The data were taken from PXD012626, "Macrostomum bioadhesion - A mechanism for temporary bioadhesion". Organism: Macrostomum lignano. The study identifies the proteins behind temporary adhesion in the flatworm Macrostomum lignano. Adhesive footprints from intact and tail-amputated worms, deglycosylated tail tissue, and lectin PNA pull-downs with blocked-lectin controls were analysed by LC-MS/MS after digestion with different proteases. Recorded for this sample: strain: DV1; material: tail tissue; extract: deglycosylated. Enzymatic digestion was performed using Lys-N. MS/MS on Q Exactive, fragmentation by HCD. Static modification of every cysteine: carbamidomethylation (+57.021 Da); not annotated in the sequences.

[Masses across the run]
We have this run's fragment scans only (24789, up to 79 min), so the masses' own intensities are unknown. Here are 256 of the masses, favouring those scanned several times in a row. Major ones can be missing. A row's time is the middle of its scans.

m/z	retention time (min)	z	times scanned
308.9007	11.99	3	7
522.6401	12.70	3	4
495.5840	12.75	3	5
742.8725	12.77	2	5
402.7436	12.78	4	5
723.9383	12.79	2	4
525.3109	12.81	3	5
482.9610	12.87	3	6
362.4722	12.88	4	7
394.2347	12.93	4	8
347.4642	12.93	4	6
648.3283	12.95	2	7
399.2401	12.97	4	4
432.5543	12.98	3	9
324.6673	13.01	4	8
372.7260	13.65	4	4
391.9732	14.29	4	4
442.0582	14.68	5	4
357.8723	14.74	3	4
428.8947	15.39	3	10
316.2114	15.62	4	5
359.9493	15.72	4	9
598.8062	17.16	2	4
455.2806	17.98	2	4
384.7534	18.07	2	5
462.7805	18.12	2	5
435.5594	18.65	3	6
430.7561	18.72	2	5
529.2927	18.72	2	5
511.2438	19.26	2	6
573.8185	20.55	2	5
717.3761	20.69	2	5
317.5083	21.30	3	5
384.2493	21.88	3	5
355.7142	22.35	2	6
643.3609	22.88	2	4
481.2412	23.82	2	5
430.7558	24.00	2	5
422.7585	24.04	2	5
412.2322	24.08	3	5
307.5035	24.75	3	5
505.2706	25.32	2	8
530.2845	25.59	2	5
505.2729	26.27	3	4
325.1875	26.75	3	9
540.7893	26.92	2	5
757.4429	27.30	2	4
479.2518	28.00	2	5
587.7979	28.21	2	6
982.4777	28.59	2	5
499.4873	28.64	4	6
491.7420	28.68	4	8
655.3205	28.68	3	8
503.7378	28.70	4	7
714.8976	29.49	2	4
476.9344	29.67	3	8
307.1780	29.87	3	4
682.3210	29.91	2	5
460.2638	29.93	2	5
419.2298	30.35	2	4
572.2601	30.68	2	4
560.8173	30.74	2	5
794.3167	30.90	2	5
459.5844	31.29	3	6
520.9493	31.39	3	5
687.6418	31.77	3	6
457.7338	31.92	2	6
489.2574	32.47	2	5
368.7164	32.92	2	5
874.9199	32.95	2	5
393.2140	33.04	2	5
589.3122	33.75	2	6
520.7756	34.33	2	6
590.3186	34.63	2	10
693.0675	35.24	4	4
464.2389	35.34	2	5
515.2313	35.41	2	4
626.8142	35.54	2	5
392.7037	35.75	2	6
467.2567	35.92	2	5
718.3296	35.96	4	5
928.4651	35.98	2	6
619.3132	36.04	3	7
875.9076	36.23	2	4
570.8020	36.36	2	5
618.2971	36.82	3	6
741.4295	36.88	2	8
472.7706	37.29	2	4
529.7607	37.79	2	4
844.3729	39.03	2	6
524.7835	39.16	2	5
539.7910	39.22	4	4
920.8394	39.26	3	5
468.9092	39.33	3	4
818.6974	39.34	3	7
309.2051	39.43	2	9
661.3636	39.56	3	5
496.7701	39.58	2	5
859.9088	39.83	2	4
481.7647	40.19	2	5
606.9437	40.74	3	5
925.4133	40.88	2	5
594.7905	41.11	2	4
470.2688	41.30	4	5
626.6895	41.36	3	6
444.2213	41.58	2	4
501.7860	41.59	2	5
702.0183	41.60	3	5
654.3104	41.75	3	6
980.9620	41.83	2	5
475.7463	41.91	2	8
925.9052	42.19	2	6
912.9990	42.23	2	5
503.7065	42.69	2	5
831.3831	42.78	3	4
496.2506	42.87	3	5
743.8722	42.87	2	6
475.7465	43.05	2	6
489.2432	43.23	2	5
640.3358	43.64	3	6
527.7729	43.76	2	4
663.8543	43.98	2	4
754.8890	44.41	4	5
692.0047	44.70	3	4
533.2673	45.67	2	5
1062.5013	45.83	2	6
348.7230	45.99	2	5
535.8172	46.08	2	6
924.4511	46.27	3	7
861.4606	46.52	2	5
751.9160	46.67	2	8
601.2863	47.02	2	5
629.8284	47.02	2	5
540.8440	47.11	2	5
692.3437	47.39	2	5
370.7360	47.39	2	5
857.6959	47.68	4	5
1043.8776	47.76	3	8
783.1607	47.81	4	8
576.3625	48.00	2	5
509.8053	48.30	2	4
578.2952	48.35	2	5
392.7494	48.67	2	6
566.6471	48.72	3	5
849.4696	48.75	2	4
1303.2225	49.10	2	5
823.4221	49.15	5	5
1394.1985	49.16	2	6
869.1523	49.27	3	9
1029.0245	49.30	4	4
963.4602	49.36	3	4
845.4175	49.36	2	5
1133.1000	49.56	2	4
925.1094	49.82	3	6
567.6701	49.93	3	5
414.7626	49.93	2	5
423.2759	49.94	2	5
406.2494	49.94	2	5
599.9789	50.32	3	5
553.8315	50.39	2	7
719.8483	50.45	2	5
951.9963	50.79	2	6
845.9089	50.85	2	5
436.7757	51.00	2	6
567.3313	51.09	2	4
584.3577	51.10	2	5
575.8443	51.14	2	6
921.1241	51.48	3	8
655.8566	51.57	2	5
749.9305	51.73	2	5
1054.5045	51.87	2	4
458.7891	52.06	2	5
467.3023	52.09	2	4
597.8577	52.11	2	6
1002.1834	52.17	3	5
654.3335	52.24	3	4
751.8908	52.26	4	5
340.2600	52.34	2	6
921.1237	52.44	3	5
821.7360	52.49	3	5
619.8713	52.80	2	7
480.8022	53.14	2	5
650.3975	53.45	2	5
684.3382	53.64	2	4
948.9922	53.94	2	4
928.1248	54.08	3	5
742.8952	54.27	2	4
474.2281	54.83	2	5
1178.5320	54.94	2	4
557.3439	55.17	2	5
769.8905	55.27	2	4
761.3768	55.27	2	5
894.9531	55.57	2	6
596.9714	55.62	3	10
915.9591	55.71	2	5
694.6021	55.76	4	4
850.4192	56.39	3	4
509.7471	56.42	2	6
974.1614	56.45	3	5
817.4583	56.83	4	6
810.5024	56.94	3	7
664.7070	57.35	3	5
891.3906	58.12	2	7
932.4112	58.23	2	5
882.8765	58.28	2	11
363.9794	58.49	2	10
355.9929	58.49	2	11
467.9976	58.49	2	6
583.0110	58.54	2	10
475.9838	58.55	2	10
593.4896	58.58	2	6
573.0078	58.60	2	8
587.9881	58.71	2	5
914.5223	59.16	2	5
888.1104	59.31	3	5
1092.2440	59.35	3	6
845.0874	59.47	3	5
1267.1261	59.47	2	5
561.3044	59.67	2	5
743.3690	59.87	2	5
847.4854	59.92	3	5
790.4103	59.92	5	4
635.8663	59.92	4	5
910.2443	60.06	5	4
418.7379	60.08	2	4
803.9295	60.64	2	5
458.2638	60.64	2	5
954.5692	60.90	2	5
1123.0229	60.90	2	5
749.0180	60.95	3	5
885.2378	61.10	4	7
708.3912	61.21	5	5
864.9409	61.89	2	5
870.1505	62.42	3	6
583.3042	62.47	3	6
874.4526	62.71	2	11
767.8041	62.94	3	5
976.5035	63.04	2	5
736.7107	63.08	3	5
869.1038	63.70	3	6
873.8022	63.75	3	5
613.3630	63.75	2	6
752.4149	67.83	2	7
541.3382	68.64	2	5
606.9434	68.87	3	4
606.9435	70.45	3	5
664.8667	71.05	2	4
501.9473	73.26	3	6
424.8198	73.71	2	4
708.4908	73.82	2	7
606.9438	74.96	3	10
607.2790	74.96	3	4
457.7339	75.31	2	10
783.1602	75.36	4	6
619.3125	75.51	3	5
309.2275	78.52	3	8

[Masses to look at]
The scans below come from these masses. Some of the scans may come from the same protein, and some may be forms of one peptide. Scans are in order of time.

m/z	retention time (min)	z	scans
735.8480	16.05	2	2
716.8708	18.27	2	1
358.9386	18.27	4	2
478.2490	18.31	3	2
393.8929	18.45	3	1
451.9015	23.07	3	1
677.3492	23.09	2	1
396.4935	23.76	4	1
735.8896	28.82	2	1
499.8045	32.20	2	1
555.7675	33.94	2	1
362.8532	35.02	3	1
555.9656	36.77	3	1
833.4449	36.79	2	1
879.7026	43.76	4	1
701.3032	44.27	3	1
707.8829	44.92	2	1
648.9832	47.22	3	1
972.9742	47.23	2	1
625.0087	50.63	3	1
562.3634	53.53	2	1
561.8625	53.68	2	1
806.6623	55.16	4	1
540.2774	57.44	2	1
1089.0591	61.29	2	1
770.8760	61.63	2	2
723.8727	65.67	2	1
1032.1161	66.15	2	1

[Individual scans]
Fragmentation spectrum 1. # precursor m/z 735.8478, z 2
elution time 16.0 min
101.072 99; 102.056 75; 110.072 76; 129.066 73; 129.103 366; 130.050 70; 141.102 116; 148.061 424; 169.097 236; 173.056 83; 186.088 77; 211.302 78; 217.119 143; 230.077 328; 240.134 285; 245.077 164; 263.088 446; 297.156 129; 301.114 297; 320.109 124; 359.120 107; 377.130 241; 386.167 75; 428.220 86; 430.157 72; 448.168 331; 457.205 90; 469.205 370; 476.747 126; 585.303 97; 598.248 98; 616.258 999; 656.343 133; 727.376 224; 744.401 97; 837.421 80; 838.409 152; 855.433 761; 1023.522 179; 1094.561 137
What each peak is: y1 +E (148.061), y2 +D (263.088), y3 +G (320.109), y4 +G (377.130), y5 +A (448.168), y7 +PA (616.258), b6 (585.303), b7 +A (656.343), b8 +A (727.376), b9 +Q (855.433), b9(2+) (428.220), b10(2+) +P (476.747), b11 +A (1023.522), b12 +A (1094.561), y1-18 (130.050), y2-18 (245.077), y4-18 (359.120), y5-18 (430.157), y7-18 (598.248), b9-18 (837.421), b9-17 (838.409), int AG (129.066), int PA-28 (141.102), int PA (169.097), int GD (173.056), int AN (186.088), int GGD (230.077), int PAA (240.134), int AQP (297.156), int AGGD (301.114), int AANE (386.167), int PAAGGD (469.205), imm Q (101.072), imm E (102.056)
Assignment: KAAANEAAQPAAGGDE [very strong, 99%]

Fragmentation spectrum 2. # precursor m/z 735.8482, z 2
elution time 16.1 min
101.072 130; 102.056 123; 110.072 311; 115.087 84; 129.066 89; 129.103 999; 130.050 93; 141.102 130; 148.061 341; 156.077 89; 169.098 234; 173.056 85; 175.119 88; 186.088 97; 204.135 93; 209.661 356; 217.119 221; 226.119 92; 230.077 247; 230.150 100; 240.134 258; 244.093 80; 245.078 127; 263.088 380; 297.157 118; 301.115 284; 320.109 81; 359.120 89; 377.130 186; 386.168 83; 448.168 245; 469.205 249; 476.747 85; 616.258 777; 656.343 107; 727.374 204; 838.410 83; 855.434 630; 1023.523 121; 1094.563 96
The same precursor as scan 1 and at about the same time. The peaks in common include scan 1's b11, b12, y1, y2, y3, y4, y5 and y7.
What each peak is: y1 +E (148.061), y2 +D (263.088), y3 +G (320.109), y4 +G (377.130), y5 +A (448.168), y7 +PA (616.258), b7 (656.343), b8 +A (727.374), b9 +Q (855.434), b10(2+) +P (476.747), b11 +A (1023.523), b12 +A (1094.563), y1-18 (130.050), y2-18 (245.078), y4-18 (359.120), b9-17 (838.410), int AG (129.066), int PA-28 (141.102), int PA (169.098), int GD (173.056), int AN (186.088), int QP (226.119), int GGD (230.077), int PAA (240.134), int NE (244.093), int AQP (297.157), int AGGD (301.115), int AANE (386.168), int PAAGGD (469.205), imm Q (101.072), imm E (102.056)
Assignment: KAAANEAAQPAAGGDE [very strong, 99%]

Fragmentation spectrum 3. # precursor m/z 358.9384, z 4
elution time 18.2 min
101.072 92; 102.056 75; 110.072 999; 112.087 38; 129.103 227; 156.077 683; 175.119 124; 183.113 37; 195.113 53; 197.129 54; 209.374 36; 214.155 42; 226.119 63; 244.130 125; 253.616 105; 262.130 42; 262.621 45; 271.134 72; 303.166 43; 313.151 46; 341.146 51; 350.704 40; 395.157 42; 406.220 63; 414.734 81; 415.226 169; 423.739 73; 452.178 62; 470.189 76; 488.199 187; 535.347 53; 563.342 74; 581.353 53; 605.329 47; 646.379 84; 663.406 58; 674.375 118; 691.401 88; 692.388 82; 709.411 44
What each peak is: y1 +H (156.077), y5 (605.329), y5(2+) (303.166), y7(2+) +QL (423.739), b2 +KD (244.130), b4 +DE (488.199), y7-17(2+) (415.226), b2-18 (226.119), b3-18 (341.146), b4-18 (470.189), imm Q (101.072), imm E (102.056), imm H (110.072), imm R-17 (112.087)
Assignment: KDDEVQLVRGHH [strong, 90%]

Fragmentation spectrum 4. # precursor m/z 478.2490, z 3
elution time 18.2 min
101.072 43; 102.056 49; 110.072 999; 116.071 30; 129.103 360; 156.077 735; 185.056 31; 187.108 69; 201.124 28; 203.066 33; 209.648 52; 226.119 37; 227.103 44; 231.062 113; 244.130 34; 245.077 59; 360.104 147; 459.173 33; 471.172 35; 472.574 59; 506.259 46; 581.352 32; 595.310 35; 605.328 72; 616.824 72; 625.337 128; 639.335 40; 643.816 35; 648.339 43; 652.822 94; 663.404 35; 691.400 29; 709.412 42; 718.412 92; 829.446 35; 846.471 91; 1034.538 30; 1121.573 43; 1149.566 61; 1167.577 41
Same neutral mass as scan 3, in a different charge state and at about the same time. Shared peaks include scan 3's b2, y1 and y5.
What each peak is: y1 +H (156.077), y4 +RGH (506.259), y5 +V (605.328), y6 +L (718.412), y7 +Q (846.471), y10(2+) +DEV (595.310), y11(2+) +D (652.822), b2 +KD (244.130), b11(2+) (639.335), y7-17 (829.446), y11-18(2+) (643.816), b2-18 (226.119), b2-17 (227.103), b4-17 (471.172), parent-17(3+) (472.574), int DD-28 (203.066), int DD (231.062), int DE (245.077), int DDE (360.104), int DDEV (459.173), imm Q (101.072), imm E (102.056), imm H (110.072)
Assignment: KDDEVQLVRGHH [very strong, 99%]

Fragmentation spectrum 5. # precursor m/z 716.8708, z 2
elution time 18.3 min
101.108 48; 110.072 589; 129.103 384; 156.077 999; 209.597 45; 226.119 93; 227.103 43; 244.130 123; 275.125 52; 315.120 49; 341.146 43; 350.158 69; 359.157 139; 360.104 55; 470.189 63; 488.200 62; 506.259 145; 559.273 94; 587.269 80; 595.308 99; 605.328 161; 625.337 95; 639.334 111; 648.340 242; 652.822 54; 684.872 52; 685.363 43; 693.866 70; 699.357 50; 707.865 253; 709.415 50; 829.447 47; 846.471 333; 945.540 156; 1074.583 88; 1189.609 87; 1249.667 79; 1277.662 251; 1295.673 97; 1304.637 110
The same neutral mass as scan 4, at another charge and at about the same time. Shared peaks include scan 4's b2, b11(2+), y1, y4, y5, y7, y10(2+) and y11(2+).
What each peak is: y1 +H (156.077), y3 +GH (350.158), y4 +R (506.259), y5 +V (605.328), y7 +QL (846.471), y8 +V (945.540), y9 +E (1074.583), y10 +D (1189.609), y10(2+) (595.308), y11 +D (1304.637), y11(2+) (652.822), b2 +KD (244.130), b3 +D (359.157), b4 +E (488.200), b5 +V (587.269), b11 (1277.662), b11(2+) (639.334), y2-18 (275.125), y7-17 (829.447), b2-18 (226.119), b2-17 (227.103), b3-18 (341.146), b4-18 (470.189), a1 (101.108), a5 (559.273), a11 (1249.667), parent-18(2+) (707.865), int DDE (360.104), imm H (110.072)
Assignment: KDDEVQLVRGHH [very strong, 99%]

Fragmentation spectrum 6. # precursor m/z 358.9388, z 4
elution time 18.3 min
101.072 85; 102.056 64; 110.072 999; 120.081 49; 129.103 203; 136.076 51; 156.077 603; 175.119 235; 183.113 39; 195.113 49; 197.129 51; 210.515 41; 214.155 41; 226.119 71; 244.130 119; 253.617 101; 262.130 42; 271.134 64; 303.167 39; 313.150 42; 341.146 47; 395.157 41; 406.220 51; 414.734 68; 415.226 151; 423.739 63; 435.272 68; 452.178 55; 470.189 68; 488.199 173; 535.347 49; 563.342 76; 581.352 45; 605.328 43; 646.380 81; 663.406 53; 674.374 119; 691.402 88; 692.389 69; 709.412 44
Same neutral mass as scan 4, in a different charge state and at about the same time. The peaks in common include that scan's b2, y1 and y5.
What each peak is: y1 +H (156.077), y5 (605.328), y5(2+) (303.167), y7(2+) +QL (423.739), b2 +KD (244.130), b4 +DE (488.199), y7-17(2+) (415.226), b2-18 (226.119), b3-18 (341.146), b4-18 (470.189), imm Q (101.072), imm E (102.056), imm H (110.072)
Assignment: KDDEVQLVRGHH [strong, 90%]

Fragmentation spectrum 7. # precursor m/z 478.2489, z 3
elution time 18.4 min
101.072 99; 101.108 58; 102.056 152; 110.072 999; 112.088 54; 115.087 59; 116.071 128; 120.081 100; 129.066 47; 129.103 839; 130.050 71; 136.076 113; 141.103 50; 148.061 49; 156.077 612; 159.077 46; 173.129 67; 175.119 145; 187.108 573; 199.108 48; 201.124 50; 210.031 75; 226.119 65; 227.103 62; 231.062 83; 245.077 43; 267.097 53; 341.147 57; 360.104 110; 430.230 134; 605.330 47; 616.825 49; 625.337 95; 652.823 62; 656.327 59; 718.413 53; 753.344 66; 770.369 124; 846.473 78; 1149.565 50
Same precursor as scan 4 and at about the same time. The peaks in common include scan 4's y1, y5, y6, y7 and y11(2+).
What each peak is: y1 +H (156.077), y5 (605.330), y6 +L (718.413), y7 +Q (846.473), y11(2+) (652.823), b2-18 (226.119), b2-17 (227.103), b3-18 (341.147), a1 (101.108), int DDE (360.104), imm Q (101.072), imm E (102.056), imm H (110.072), imm R-17 (112.088)
Assignment: KDDEVQLVRGHH [strong, 90%]

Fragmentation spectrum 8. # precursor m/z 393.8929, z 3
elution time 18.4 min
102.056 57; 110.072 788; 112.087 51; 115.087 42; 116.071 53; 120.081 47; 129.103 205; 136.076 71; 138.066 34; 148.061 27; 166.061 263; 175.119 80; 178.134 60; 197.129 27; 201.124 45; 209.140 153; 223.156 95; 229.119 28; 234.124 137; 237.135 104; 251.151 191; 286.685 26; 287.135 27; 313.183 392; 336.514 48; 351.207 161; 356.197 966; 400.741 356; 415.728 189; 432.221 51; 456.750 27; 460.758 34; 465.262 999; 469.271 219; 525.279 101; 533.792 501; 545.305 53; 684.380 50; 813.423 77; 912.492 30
What each peak is: y1 +E (148.061), y3 +QR (432.221), y4 +I (545.305), y5(2+) +R (351.207), y6(2+) +E (415.728), y7(2+) +V (465.262), y8(2+) +H (533.792), y8(3+) (356.197), b2 +IH (251.151), y2-17 (287.135), y5-17 (684.380), y6-17 (813.423), y7-17 (912.492), y7-17(2+) (456.750), y8-17(2+) (525.279), a2 (223.156), int VE-28 (201.124), int HV-28 (209.140), int VE (229.119), int HV (237.135), imm E (102.056), imm H (110.072), imm R-17 (112.087)
Assignment: IHVERIQRE [very strong, 99%]

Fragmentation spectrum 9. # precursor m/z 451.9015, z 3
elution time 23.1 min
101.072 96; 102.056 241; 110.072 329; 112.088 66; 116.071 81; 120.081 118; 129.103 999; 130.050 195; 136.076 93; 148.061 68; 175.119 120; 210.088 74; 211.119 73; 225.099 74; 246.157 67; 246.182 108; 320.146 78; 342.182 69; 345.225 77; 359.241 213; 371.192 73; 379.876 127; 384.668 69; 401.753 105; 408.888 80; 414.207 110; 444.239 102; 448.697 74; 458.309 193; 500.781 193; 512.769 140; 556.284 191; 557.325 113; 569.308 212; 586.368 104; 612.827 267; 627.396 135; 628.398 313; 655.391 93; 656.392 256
What each peak is: y3 +ARL (359.241), y4 +V (458.309), y5 +Q (586.368), y8(2+) +REE (500.781), y9(2+) +H (569.308), y9(3+) (379.876), y10(2+) +S (612.827), y10(3+) (408.888), b1 +[Acetyl]-S (130.050), b5(2+) (320.146), b6(2+) +E (384.668), b7(2+) +Q (448.697), a1 (102.056), imm Q (101.072), imm H (110.072), imm R-17 (112.088)
Assignment: [Acetyl]-SSHREEQVARL [very strong, 99%]

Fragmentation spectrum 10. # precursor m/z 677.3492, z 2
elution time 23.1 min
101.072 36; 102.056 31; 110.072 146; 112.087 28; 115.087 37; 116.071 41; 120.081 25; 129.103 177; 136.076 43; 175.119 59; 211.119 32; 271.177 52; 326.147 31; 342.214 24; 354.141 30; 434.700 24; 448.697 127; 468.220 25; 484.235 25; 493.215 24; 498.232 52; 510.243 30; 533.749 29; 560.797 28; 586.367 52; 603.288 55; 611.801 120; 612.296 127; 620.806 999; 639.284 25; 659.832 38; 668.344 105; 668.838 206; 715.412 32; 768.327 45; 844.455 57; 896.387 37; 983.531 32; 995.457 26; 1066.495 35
What each peak is: y5 (586.367), y6 +E (715.412), y7 +E (844.455), b3 +[Acetyl]-SSH (354.141), b4 +R (510.243), b5 +E (639.284), b6 +E (768.327), b7 +Q (896.387), b7(2+) (448.697), b8 +V (995.457), b8(2+) (498.232), b9 +A (1066.495), b9(2+) (533.749), b10(2+) +R (611.801), y2-17 (271.177), y3-17 (342.214), y8-17 (983.531), y9-17(2+) (560.797), b4-17 (493.215), b10-17(2+) (603.288), a1 (102.056), a3 (326.147), parent-18(2+) (668.344), parent-17(2+) (668.838), imm Q (101.072), imm H (110.072), imm R-17 (112.087)
Assignment: [Acetyl]-SSHREEQVARL [very strong, 99%]

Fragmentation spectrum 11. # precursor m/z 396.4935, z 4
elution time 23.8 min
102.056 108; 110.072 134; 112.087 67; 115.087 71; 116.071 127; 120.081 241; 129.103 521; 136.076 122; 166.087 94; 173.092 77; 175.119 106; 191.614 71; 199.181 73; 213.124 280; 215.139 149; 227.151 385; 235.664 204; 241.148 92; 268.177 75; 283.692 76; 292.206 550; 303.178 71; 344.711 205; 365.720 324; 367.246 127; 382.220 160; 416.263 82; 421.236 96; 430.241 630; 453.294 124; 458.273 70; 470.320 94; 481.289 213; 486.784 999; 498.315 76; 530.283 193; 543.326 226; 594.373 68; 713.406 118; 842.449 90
What each peak is: y3 +ARG (303.178), y4 +I (416.263), y6(3+) +AR (215.139), y7(2+) +S (365.720), y8(2+) +E (430.241), y9(2+) +I (486.784), y10(2+) +L (543.326), b4 (498.315), y7-17 (713.406), y8-17 (842.449), y8-18(2+) (421.236), b2-17 (268.177), b3-17 (382.220), b3-17(2+) (191.614), b4-17 (481.289), b4-17(2+) (241.148), b5-17 (594.373), a4 (470.320), imm E (102.056), imm R-17 (112.087)
Assignment: KRNVLIESARIARG [very strong, 99%]

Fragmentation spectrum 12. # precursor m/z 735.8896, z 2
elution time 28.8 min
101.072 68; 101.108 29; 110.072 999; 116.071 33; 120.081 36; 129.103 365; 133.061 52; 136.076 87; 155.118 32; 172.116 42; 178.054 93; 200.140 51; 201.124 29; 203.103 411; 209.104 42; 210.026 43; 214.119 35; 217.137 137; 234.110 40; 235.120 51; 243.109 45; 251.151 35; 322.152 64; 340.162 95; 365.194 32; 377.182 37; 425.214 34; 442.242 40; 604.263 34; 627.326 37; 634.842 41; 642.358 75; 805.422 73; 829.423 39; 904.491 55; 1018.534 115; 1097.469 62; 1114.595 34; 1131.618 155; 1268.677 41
What each peak is: y2 +PS (203.103), y3 +H (340.162), y7 (829.423), b2 +KA (200.140), b5 +NGA (442.242), b7 +TV (642.358), b8 +Y (805.422), b9 +V (904.491), b10 +N (1018.534), b11 +L (1131.618), b12 +H (1268.677), b12(2+) (634.842), y3-18 (322.152), b5-17 (425.214), b11-17 (1114.595), a1 (101.108), int TV (201.124), int VN (214.119), int HP (235.120), int ANG (243.109), int LH (251.151), int NLH (365.194), int YVN (377.182), imm H (110.072), imm Y (136.076)
Assignment: KANGATVYVNLHPS [very strong, 99%]

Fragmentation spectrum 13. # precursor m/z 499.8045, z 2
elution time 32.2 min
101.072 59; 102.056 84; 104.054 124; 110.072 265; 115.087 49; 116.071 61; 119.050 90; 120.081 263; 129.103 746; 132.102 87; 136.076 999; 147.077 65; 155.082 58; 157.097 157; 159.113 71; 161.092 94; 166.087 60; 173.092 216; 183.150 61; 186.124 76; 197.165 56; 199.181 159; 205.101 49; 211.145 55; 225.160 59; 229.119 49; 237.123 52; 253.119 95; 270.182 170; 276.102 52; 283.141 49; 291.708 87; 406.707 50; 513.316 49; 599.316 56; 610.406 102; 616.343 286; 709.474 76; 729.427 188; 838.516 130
What each peak is: y1 +I (132.102), y7 (616.343), y8 +I (729.427), b2 +GV (157.097), b3 +I (270.182), y2-17 (229.119), y7-17 (599.316), a2 (129.103)
Assignment: GVIIGKGGANI [strong, 90%]

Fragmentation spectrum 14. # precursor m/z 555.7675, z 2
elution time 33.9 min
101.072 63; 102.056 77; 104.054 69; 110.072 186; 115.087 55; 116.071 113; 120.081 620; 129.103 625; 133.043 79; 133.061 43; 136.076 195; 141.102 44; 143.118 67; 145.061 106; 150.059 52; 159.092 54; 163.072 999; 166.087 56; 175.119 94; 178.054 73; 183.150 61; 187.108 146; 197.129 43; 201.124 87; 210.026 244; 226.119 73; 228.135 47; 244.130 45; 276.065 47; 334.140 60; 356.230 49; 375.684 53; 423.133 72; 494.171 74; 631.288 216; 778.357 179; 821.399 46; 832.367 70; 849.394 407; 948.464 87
What each peak is: y2 +SG (163.072), b3 +KNL (356.230), b5 +CD (631.288), b6 +F (778.357), b7 +A (849.394), b8 +V (948.464), y2-18 (145.061), y3-18 (244.130), b2-17 (226.119), b7-17 (832.367), a7 (821.399), int VS (187.108), int NL (228.135), int CD (276.065), int DFA (334.140), int CDF (423.133), int CDFA (494.171), imm F (120.081), imm C(cam) (133.043)
Assignment: KNLCDFAVSG [very strong, 99%]

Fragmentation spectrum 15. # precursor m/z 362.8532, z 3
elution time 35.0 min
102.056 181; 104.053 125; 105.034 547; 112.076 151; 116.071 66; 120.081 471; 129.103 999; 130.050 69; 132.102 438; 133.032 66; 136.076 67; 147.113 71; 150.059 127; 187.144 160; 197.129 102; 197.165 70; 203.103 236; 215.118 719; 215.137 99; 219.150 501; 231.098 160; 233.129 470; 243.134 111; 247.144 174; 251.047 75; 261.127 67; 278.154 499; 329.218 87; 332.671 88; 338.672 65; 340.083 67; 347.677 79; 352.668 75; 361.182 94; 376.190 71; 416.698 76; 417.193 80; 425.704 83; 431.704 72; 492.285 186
What each peak is: -
Assignment: unknown

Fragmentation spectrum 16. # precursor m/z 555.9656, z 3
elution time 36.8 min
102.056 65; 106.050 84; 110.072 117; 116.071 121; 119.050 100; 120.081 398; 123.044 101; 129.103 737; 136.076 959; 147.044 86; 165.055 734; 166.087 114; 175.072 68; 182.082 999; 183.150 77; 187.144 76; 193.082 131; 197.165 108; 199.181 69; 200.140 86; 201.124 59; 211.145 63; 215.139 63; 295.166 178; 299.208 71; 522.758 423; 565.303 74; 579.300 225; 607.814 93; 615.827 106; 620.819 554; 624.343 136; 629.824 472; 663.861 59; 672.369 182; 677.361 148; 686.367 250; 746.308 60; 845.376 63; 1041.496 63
What each peak is: y1 +Y (182.082), y2 +L (295.166), b2 +KA (200.140), b3 +V (299.208), b10(2+) (522.758), b11(2+) +I (579.300), b12(2+) +T (629.824), b13(2+) +L (686.367), b12-18(2+) (620.819), b13-18(2+) (677.361), int SS (175.072), int IT-28 (187.144), int IT (215.139), imm Y (136.076)
Assignment: KAVGSSDRQDITLLY [very strong, 99%]

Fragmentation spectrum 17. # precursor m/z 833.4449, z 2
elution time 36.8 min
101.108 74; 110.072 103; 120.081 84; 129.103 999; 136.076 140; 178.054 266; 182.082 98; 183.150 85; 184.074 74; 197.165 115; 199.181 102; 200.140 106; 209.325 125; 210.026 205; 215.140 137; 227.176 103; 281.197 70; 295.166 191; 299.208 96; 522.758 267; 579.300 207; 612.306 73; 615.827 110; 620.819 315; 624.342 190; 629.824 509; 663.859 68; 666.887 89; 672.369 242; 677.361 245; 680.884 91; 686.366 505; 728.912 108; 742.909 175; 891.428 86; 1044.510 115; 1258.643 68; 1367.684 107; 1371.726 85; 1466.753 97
Same neutral mass as scan 16, at another charge and at about the same time. Shared peaks include that scan's b2, b3, b10(2+), b11(2+), b12(2+), b13(2+), y1 and y2.
What each peak is: y1 +Y (182.082), y2 +L (295.166), y12 (1367.684), y13 +V (1466.753), b2 +KA (200.140), b3 +V (299.208), b10 (1044.510), b10(2+) (522.758), b11(2+) +I (579.300), b12 +T (1258.643), b12(2+) (629.824), b13 +L (1371.726), b13(2+) (686.366), b14(2+) +L (742.909), b3-18 (281.197), b12-18(2+) (620.819), b13-18(2+) (677.361), a1 (101.108), int LL-28 (199.181), int IT (215.140), int LL (227.176), imm Y (136.076)
Assignment: KAVGSSDRQDITLLY [very strong, 99%]

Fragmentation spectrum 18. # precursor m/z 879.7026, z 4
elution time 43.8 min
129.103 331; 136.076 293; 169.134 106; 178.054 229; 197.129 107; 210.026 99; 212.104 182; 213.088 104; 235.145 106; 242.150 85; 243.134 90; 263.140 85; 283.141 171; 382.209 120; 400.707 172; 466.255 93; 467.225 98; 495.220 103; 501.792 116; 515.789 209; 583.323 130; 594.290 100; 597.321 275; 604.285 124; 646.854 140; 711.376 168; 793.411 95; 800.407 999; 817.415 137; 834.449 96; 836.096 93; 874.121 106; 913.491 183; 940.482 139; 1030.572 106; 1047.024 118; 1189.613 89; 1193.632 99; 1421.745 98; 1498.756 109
What each peak is: y3 +REY (467.225), y4 +H (604.285), y6 +PV (800.407), y6(2+) (400.707), y7 +I (913.491), y12 (1498.756), y16(2+) (940.482), b7 (834.449), b8(2+) +P (466.255), b9 +V (1030.572), b9(2+) (515.789), b10 +Y (1193.632), b10(2+) (597.321), b11(2+) +V (646.854), b12 +E (1421.745), b12(2+) (711.376), b14(2+) +PD (817.415), int PV-28 (169.134), int PV (197.129), int PN (212.104), int PD (213.088), int VY-28 (235.145), int EI (243.134), int VY (263.140), int PNA (283.141), int PNAV (382.209), int PDPNA (495.220), int PDPNAV (594.290), imm Y (136.076)
Assignment: KGVTREYPVYVEPDPNAVVEDEIIPVHREY selected as M+3 [strong, 90%]

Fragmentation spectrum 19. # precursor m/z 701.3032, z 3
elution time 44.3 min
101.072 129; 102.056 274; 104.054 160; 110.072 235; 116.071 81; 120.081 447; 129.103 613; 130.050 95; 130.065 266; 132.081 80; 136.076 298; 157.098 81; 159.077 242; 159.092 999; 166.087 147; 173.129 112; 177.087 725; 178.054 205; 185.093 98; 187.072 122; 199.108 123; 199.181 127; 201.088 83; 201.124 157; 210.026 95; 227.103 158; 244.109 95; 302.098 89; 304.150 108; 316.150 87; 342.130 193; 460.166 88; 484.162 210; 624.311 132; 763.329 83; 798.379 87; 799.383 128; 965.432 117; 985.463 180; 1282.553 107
What each peak is: y2 +TG (177.087), b6 (624.311), b9 +PED (965.432), b11 +WM (1282.553), b13(2+) +WG (763.329), y2-18 (159.077), y5-18 (460.166), int DGE (302.098), int PED (342.130), imm E (102.056), imm M (104.054), imm H (110.072), imm W (159.092)
Assignment: KHAGTEPEDWMWGVDGETG [strong, 90%]

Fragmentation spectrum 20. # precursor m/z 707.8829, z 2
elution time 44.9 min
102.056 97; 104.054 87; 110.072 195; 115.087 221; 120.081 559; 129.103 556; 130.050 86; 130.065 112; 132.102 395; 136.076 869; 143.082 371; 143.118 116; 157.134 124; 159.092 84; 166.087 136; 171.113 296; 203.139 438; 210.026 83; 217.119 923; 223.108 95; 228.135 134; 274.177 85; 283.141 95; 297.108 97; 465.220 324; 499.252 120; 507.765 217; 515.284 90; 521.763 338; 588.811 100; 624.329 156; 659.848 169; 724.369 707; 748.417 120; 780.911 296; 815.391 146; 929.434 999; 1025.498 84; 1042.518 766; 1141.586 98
What each peak is: y1 +L (132.102), y2 +A (203.139), y3 +A (274.177), b5 (515.284), b8 +NAD (815.391), b9 +N (929.434), b9(2+) (465.220), b10 +I (1042.518), b10(2+) (521.763), b11 +V (1141.586), b10-17 (1025.498), imm E (102.056)
Assignment: KSVAENADNIVAAL [very strong, 99%]

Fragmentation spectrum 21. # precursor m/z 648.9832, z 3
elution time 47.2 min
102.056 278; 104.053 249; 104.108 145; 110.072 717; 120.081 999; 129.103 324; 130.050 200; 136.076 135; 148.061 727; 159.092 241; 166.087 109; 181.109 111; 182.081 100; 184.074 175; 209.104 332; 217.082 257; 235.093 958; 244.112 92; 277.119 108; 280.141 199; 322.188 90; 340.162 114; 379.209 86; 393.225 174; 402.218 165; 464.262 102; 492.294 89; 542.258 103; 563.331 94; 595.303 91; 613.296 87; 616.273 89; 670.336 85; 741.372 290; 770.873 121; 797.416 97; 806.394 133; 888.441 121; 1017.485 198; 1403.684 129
What each peak is: y1 +E (148.061), y2 +S (235.093), y5 +HAV (542.258), y6 +A (613.296), y8 +AI (797.416), b3 +KLC (402.218), b7 (670.336), b8 +A (741.372), b9 +F (888.441), b10 +E (1017.485), b14 (1403.684), b15(2+) +H (770.873), b16(2+) +A (806.394), y1-18 (130.050), y2-18 (217.082), b6-18 (595.303), int AH-28 (181.109), int AH (209.104), int FE (277.119), int AHA (280.141), int IAH (322.188), int PGGGA (340.162), int AHAV (379.209), int AIAH (393.225), imm E (102.056), imm M (104.053), imm H (110.072), imm F (120.081)
Assignment: KLCPGGGAFEMAIAHAVSE [very strong, 99%]

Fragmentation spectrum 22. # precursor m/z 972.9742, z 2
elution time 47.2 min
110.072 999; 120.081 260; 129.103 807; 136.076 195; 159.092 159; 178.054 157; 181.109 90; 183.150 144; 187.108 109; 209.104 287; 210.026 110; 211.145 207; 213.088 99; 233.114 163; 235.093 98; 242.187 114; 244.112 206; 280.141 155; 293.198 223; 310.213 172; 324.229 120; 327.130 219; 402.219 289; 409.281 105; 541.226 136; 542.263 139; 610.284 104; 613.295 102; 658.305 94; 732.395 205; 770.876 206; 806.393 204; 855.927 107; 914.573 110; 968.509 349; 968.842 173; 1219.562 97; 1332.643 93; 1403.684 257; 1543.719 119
The same neutral mass as scan 21, in a different charge state and at about the same time. Recurring here: scan 21's b3, b14, b15(2+), b16(2+), y2, y5 and y6.
What each peak is: y2 +SE (235.093), y5 +HAV (542.263), y6 +A (613.295), y16 (1543.719), b2 +KL (242.187), b3 +C (402.219), b12 (1219.562), b12(2+) (610.284), b13 +I (1332.643), b14 +A (1403.684), b15(2+) +H (770.876), b16(2+) +A (806.393), b17(2+) +V (855.927), int AH-28 (181.109), int VS (187.108), int AH (209.104), int AHA (280.141), imm H (110.072), imm F (120.081)
Assignment: KLCPGGGAFEMAIAHAVSE [strong, 90%]

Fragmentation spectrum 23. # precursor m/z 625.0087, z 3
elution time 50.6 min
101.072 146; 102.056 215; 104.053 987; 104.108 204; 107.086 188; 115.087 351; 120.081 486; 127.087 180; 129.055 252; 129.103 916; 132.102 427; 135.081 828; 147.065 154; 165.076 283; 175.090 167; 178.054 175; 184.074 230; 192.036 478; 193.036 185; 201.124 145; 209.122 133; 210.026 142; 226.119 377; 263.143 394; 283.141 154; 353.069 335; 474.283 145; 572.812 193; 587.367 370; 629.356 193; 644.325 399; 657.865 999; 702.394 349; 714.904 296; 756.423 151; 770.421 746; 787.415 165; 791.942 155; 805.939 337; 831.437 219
What each peak is: y1 +L (132.102), y2 +M (263.143), b10(2+) (572.812), b11(2+) +L (629.356), b12(2+) +G (657.865), b14(2+) +PQ (770.421), b15(2+) +A (805.939), int GPQ (283.141), imm Q (101.072), imm M (104.053)
Assignment: KTVADVIRTCLGPQAML [strong, 90%]

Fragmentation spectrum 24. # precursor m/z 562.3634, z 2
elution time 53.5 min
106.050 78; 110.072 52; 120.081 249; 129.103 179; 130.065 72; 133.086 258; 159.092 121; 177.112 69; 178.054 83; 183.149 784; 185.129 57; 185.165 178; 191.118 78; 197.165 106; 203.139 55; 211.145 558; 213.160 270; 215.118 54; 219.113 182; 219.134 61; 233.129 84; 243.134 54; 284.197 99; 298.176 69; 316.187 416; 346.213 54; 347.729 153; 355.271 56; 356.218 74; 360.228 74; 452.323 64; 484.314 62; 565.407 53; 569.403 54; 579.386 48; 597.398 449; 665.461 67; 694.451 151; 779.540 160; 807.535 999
What each peak is: y1 +S (106.050), y2 +I (219.134), y3 +P (316.187), b3 +KLL (355.271), b4 +E (484.314), b5 +L (597.398), b6 +P (694.451), b6(2+) (347.729), b7 +L (807.535), y3-18 (298.176), b5-18 (579.386), a5 (569.403), a7 (779.540), int LLE (356.218)
Assignment: KLLELPLPIS selected as M+1 [very strong, 99%]

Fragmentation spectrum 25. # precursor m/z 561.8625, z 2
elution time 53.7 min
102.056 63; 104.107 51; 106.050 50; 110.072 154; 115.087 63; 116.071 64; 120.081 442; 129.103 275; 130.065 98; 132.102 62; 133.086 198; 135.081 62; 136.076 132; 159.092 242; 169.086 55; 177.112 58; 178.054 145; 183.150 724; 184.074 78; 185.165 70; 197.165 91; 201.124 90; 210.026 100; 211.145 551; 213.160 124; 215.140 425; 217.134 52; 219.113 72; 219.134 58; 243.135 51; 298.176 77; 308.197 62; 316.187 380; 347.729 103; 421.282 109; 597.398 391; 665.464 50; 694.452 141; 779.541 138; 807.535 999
What each peak is: y1 +S (106.050), y2 +I (219.134), y3 +P (316.187), b5 (597.398), b6 +P (694.452), b6(2+) (347.729), b7 +L (807.535), y2-18 (201.124), y3-18 (298.176), a7 (779.541), int PLP (308.197), int LPLP (421.282), imm E (102.056)
Assignment: KLLELPLPIS [very strong, 99%]

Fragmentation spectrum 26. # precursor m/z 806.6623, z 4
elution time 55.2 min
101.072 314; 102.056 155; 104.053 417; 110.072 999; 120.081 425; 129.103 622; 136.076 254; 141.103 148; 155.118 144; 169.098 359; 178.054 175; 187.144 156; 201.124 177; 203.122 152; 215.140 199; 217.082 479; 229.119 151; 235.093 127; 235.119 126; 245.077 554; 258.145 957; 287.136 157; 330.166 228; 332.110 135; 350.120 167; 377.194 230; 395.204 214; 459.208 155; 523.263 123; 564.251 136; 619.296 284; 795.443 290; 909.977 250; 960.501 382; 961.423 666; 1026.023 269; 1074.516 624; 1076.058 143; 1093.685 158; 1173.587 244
What each peak is: y3 +PAA (258.145), y4 +H (395.204), y5 +Q (523.263), y15(2+) (795.443), y17(2+) +ND (909.977), y18(2+) +T (960.501), y19(2+) +M (1026.023), b5 (619.296), b9 (961.423), b10 +I (1074.516), b11 +V (1173.587), y4-18 (377.194), int PA-28 (141.103), int PA (169.098), int IT-28 (187.144), int TV (201.124), int IT (215.140), int HP (235.119), imm Q (101.072), imm E (102.056), imm M (104.053), imm H (110.072)
Assignment: KMLMDPMGGIVMTNDGNAILREITVQHPAA [strong, 90%]

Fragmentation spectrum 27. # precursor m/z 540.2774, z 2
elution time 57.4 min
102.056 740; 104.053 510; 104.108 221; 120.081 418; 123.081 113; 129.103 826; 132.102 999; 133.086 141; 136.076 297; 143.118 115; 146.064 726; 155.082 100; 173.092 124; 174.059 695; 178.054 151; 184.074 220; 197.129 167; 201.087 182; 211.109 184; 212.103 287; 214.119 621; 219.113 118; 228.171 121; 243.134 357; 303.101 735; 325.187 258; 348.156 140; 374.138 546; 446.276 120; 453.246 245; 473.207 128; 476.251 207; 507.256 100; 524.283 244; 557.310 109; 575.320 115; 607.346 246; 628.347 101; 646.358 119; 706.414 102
What each peak is: y1 +L (132.102), y5 (607.346), y6 +V (706.414), b1 +[Acetyl]-M (174.059), b2 +E (303.101), b3 +A (374.138), b4 +V (473.207), y2-18 (243.134), a1 (146.064), int EA-28 (173.092), int EA (201.087), int FA (219.113), int VK (228.171), int FAE (348.156), int AVKF (446.276), int KFAE (476.251), imm E (102.056), imm M (104.053), imm F (120.081)
Assignment: [Acetyl]-MEAVKFAEL [very strong, 99%]

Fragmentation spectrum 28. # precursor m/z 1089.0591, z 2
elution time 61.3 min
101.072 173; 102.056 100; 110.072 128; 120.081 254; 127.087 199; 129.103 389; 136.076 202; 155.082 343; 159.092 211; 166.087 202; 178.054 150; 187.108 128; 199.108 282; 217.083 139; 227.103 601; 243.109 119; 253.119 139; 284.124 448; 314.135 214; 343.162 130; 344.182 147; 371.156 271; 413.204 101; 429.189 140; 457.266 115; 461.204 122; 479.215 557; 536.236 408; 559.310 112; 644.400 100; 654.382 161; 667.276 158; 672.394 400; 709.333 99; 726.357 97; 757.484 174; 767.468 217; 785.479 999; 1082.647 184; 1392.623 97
What each peak is: y1 +F (166.087), y2 +S (253.119), y4 +PE (479.215), y5 +G (536.236), y6 +M (667.276), y12 (1392.623), b5 (559.310), b6 +L (672.394), b7 +L (785.479), b10 +PTV (1082.647), y4-18 (461.204), b2-17 (199.108), b6-18 (654.382), b7-18 (767.468), a6 (644.400), a7 (757.484), int GP-28 (127.087), int GP (155.082), int ES (217.083), int PE (227.103), int NQ (243.109), int GPE (284.124), int PES (314.135), int LTE (344.182), int GPES (371.156), int WNQ (429.189), int LTEL (457.266), int PTVWNQ (726.357), imm Q (101.072), imm E (102.056), imm F (120.081), imm W (159.092)
Assignment: KSLTELLPTVWNQMGPESF [very strong, 99%]

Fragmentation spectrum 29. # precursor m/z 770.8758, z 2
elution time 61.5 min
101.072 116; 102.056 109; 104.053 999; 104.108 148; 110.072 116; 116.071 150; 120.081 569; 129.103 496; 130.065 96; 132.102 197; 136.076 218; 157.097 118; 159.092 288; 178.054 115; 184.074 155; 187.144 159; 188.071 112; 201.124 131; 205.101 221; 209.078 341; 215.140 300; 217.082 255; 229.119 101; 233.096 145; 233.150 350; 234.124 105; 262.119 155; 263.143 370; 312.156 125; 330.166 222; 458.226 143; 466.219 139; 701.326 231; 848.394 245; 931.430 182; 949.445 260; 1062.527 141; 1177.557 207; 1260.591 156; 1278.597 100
What each peak is: y1 +L (132.102), y2 +M (263.143), b4 (458.226), b6 +GW (701.326), b7 +F (848.394), b8 +T (949.445), b9 +L (1062.527), b10 +D (1177.557), b11 +T (1278.597), b8-18 (931.430), b8-18(2+) (466.219), b11-18 (1260.591), int TL-28 (187.144), int LD-28 (201.124), int TM-28 (205.101), int TL (215.140), int DT (217.082), int LD (229.119), int TM (233.096), int TLD-18 (312.156), int TLD (330.166), imm M (104.053), imm F (120.081), imm W (159.092)
Assignment: KVDDGWFTLDTML [very strong, 99%]

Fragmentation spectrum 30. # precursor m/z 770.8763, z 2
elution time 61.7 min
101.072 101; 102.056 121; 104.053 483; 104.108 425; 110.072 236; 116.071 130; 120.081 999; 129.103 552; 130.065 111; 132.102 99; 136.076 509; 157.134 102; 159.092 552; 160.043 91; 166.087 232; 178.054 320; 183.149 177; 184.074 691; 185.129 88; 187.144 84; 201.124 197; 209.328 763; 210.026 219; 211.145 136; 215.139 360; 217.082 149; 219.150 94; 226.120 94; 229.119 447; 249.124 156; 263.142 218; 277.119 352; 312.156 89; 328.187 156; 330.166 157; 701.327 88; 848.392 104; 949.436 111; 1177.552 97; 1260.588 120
Same precursor as scan 29 and at about the same time. Recurring here: that scan's b6, b7, b8, b10, y1 and y2.
What each peak is: y1 +L (132.102), y2 +M (263.142), b6 (701.327), b7 +F (848.392), b8 +T (949.436), b10 +LD (1177.552), b2-17 (211.145), b11-18 (1260.588), int TLD-18 (312.156), int TLD (330.166), imm M (104.053), imm F (120.081), imm W (159.092)
Assignment: KVDDGWFTLDTML [very strong, 99%]

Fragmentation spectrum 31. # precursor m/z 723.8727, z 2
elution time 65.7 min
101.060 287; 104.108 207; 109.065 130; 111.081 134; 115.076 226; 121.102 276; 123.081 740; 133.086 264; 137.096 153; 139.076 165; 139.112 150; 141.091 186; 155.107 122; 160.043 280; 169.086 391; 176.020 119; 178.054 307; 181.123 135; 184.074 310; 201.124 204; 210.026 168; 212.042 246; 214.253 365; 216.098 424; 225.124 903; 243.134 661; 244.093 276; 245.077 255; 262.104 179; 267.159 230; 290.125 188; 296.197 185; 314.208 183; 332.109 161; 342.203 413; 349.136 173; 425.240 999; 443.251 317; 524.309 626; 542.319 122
What each peak is: y2 +QD (262.104), y3 +S (349.136), b2 +[Acetyl]-SI (243.134), b3 +V (342.203), b4 +T (443.251), b5 +V (542.319), y2-18 (244.093), y2-17 (245.077), y3-17 (332.109), b2-18 (225.124), b4-18 (425.240), b5-18 (524.309), a3 (314.208), int VT (201.124), int SQ (216.098)
Assignment: [Acetyl]-SIVTVLENSLSQD [very strong, 99%]

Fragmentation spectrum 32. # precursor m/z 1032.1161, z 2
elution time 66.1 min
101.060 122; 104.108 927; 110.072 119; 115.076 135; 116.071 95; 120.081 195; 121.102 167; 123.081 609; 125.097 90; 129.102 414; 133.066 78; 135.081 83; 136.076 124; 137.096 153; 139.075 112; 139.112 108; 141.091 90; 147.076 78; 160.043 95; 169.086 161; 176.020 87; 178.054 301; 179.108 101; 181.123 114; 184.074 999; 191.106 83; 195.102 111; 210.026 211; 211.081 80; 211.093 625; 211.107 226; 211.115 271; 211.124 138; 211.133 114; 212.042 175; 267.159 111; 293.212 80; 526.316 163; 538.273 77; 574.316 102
What each peak is: -
Assignment: unidentified

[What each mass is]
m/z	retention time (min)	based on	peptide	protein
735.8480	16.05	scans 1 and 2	KAAANEAAQPAAGGDE	Uncharacterized protein (A0A267G1D9)
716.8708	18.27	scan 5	KDDEVQLVRGHH	KOW domain-containing protein (A0A267EK55)
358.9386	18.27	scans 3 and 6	KDDEVQLVRGHH	KOW domain-containing protein (A0A267EK55)
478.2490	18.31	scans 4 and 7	KDDEVQLVRGHH	KOW domain-containing protein (A0A267EK55)
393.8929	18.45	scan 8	IHVERIQRE	KOW domain-containing protein (A0A267EK55)
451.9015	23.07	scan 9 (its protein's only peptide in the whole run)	[Acetyl]-SSHREEQVARL	G protein gamma domain-containing protein (A0A267DT75) (rests on one peptide)
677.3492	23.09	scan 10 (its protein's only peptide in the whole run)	[Acetyl]-SSHREEQVARL	G protein gamma domain-containing protein (A0A267DT75) (rests on one peptide)
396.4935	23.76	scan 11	KRNVLIESARIARG	receptor protein serine/threonine kinase (A0A1I8H1Z9)
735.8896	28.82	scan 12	KANGATVYVNLHPS	KOW domain-containing protein (A0A267EK55)
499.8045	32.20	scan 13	GVIIGKGGANI	Uncharacterized protein (A0A267F072)
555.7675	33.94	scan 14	KNLCDFAVSG	receptor protein serine/threonine kinase (A0A1I8H1Z9)
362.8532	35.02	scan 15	unknown	-
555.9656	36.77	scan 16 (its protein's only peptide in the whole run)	KAVGSSDRQDITLLY	Transglutaminase-like domain-containing protein (A0A267FQA2) (rests on one peptide)
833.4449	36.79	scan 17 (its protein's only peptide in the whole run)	KAVGSSDRQDITLLY	Transglutaminase-like domain-containing protein (A0A267FQA2) (rests on one peptide)
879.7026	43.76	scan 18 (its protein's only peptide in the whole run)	KGVTREYPVYVEPDPNAVVEDEIIPVHREY selected as M+3	Transglutaminase-like domain-containing protein (A0A267FQA2) (rests on one peptide)
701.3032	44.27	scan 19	KHAGTEPEDWMWGVDGETG	Uncharacterized protein (A0A267G1D9)
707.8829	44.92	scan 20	KSVAENADNIVAAL	HTH La-type RNA-binding domain-containing protein (A0A267F6X7)
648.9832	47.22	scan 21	KLCPGGGAFEMAIAHAVSE	Uncharacterized protein (A0A267G1D9)
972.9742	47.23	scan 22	KLCPGGGAFEMAIAHAVSE	Uncharacterized protein (A0A267G1D9)
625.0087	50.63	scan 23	KTVADVIRTCLGPQAML	Uncharacterized protein (A0A267G1D9)
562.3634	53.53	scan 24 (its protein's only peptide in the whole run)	KLLELPLPIS selected as M+1	H/ACA ribonucleoprotein complex subunit 2 (A0A267F537) (rests on one peptide)
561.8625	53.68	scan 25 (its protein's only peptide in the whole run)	KLLELPLPIS	H/ACA ribonucleoprotein complex subunit 2 (A0A267F537) (rests on one peptide)
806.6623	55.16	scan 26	KMLMDPMGGIVMTNDGNAILREITVQHPAA	Uncharacterized protein (A0A267G1D9)
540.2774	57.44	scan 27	[Acetyl]-MEAVKFAEL	Uncharacterized protein (A0A267F072)
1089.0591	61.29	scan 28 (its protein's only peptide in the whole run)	KSLTELLPTVWNQMGPESF	Transcription factor BTF3 (A0A1I8GER6) (rests on one peptide)
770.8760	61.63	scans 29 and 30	KVDDGWFTLDTML	HTH La-type RNA-binding domain-containing protein (A0A267F6X7)
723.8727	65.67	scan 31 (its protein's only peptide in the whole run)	[Acetyl]-SIVTVLENSLSQD	Importin N-terminal domain-containing protein (A0A267FLA5) (rests on one peptide)
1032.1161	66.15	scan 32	unknown	-

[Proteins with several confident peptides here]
- Scans 1, 2, 19, 21, 22, 23 and 26: 5 peptides of Uncharacterized protein (BOX15_Mlig012959g1, A0A267G1D9). These scans cover residues 31-77, 410-428, 473-491 and 545-560 of its 560 residues.
- Scans 3, 4, 5, 6, 7, 8 and 12: 3 peptides of KOW domain-containing protein (BOX15_Mlig026409g1, A0A267EK55). These scans cover residues 53-64 and 82-104 of its 147 residues.
- Scans 11 and 14: 2 peptides of receptor protein serine/threonine kinase (A0A1I8H1Z9). These scans cover residues 100-113 and 139-148 of its 1067 residues.
- Scans 13 and 27: 2 peptides of Uncharacterized protein (BOX15_Mlig028343g3, A0A267F072). These scans cover residues 1-9 and 48-58 of its 389 residues.
- Scans 16, 17 and 18: 2 peptides of Transglutaminase-like domain-containing protein (BOX15_Mlig008155g3, A0A267FQA2). These scans cover residues 443-457 and 693-722 of its 722 residues.
- Scans 20, 29 and 30: 2 peptides of HTH La-type RNA-binding domain-containing protein (BOX15_Mlig008702g1, A0A267F6X7). These scans cover residues 43-55 and 61-74 of its 395 residues.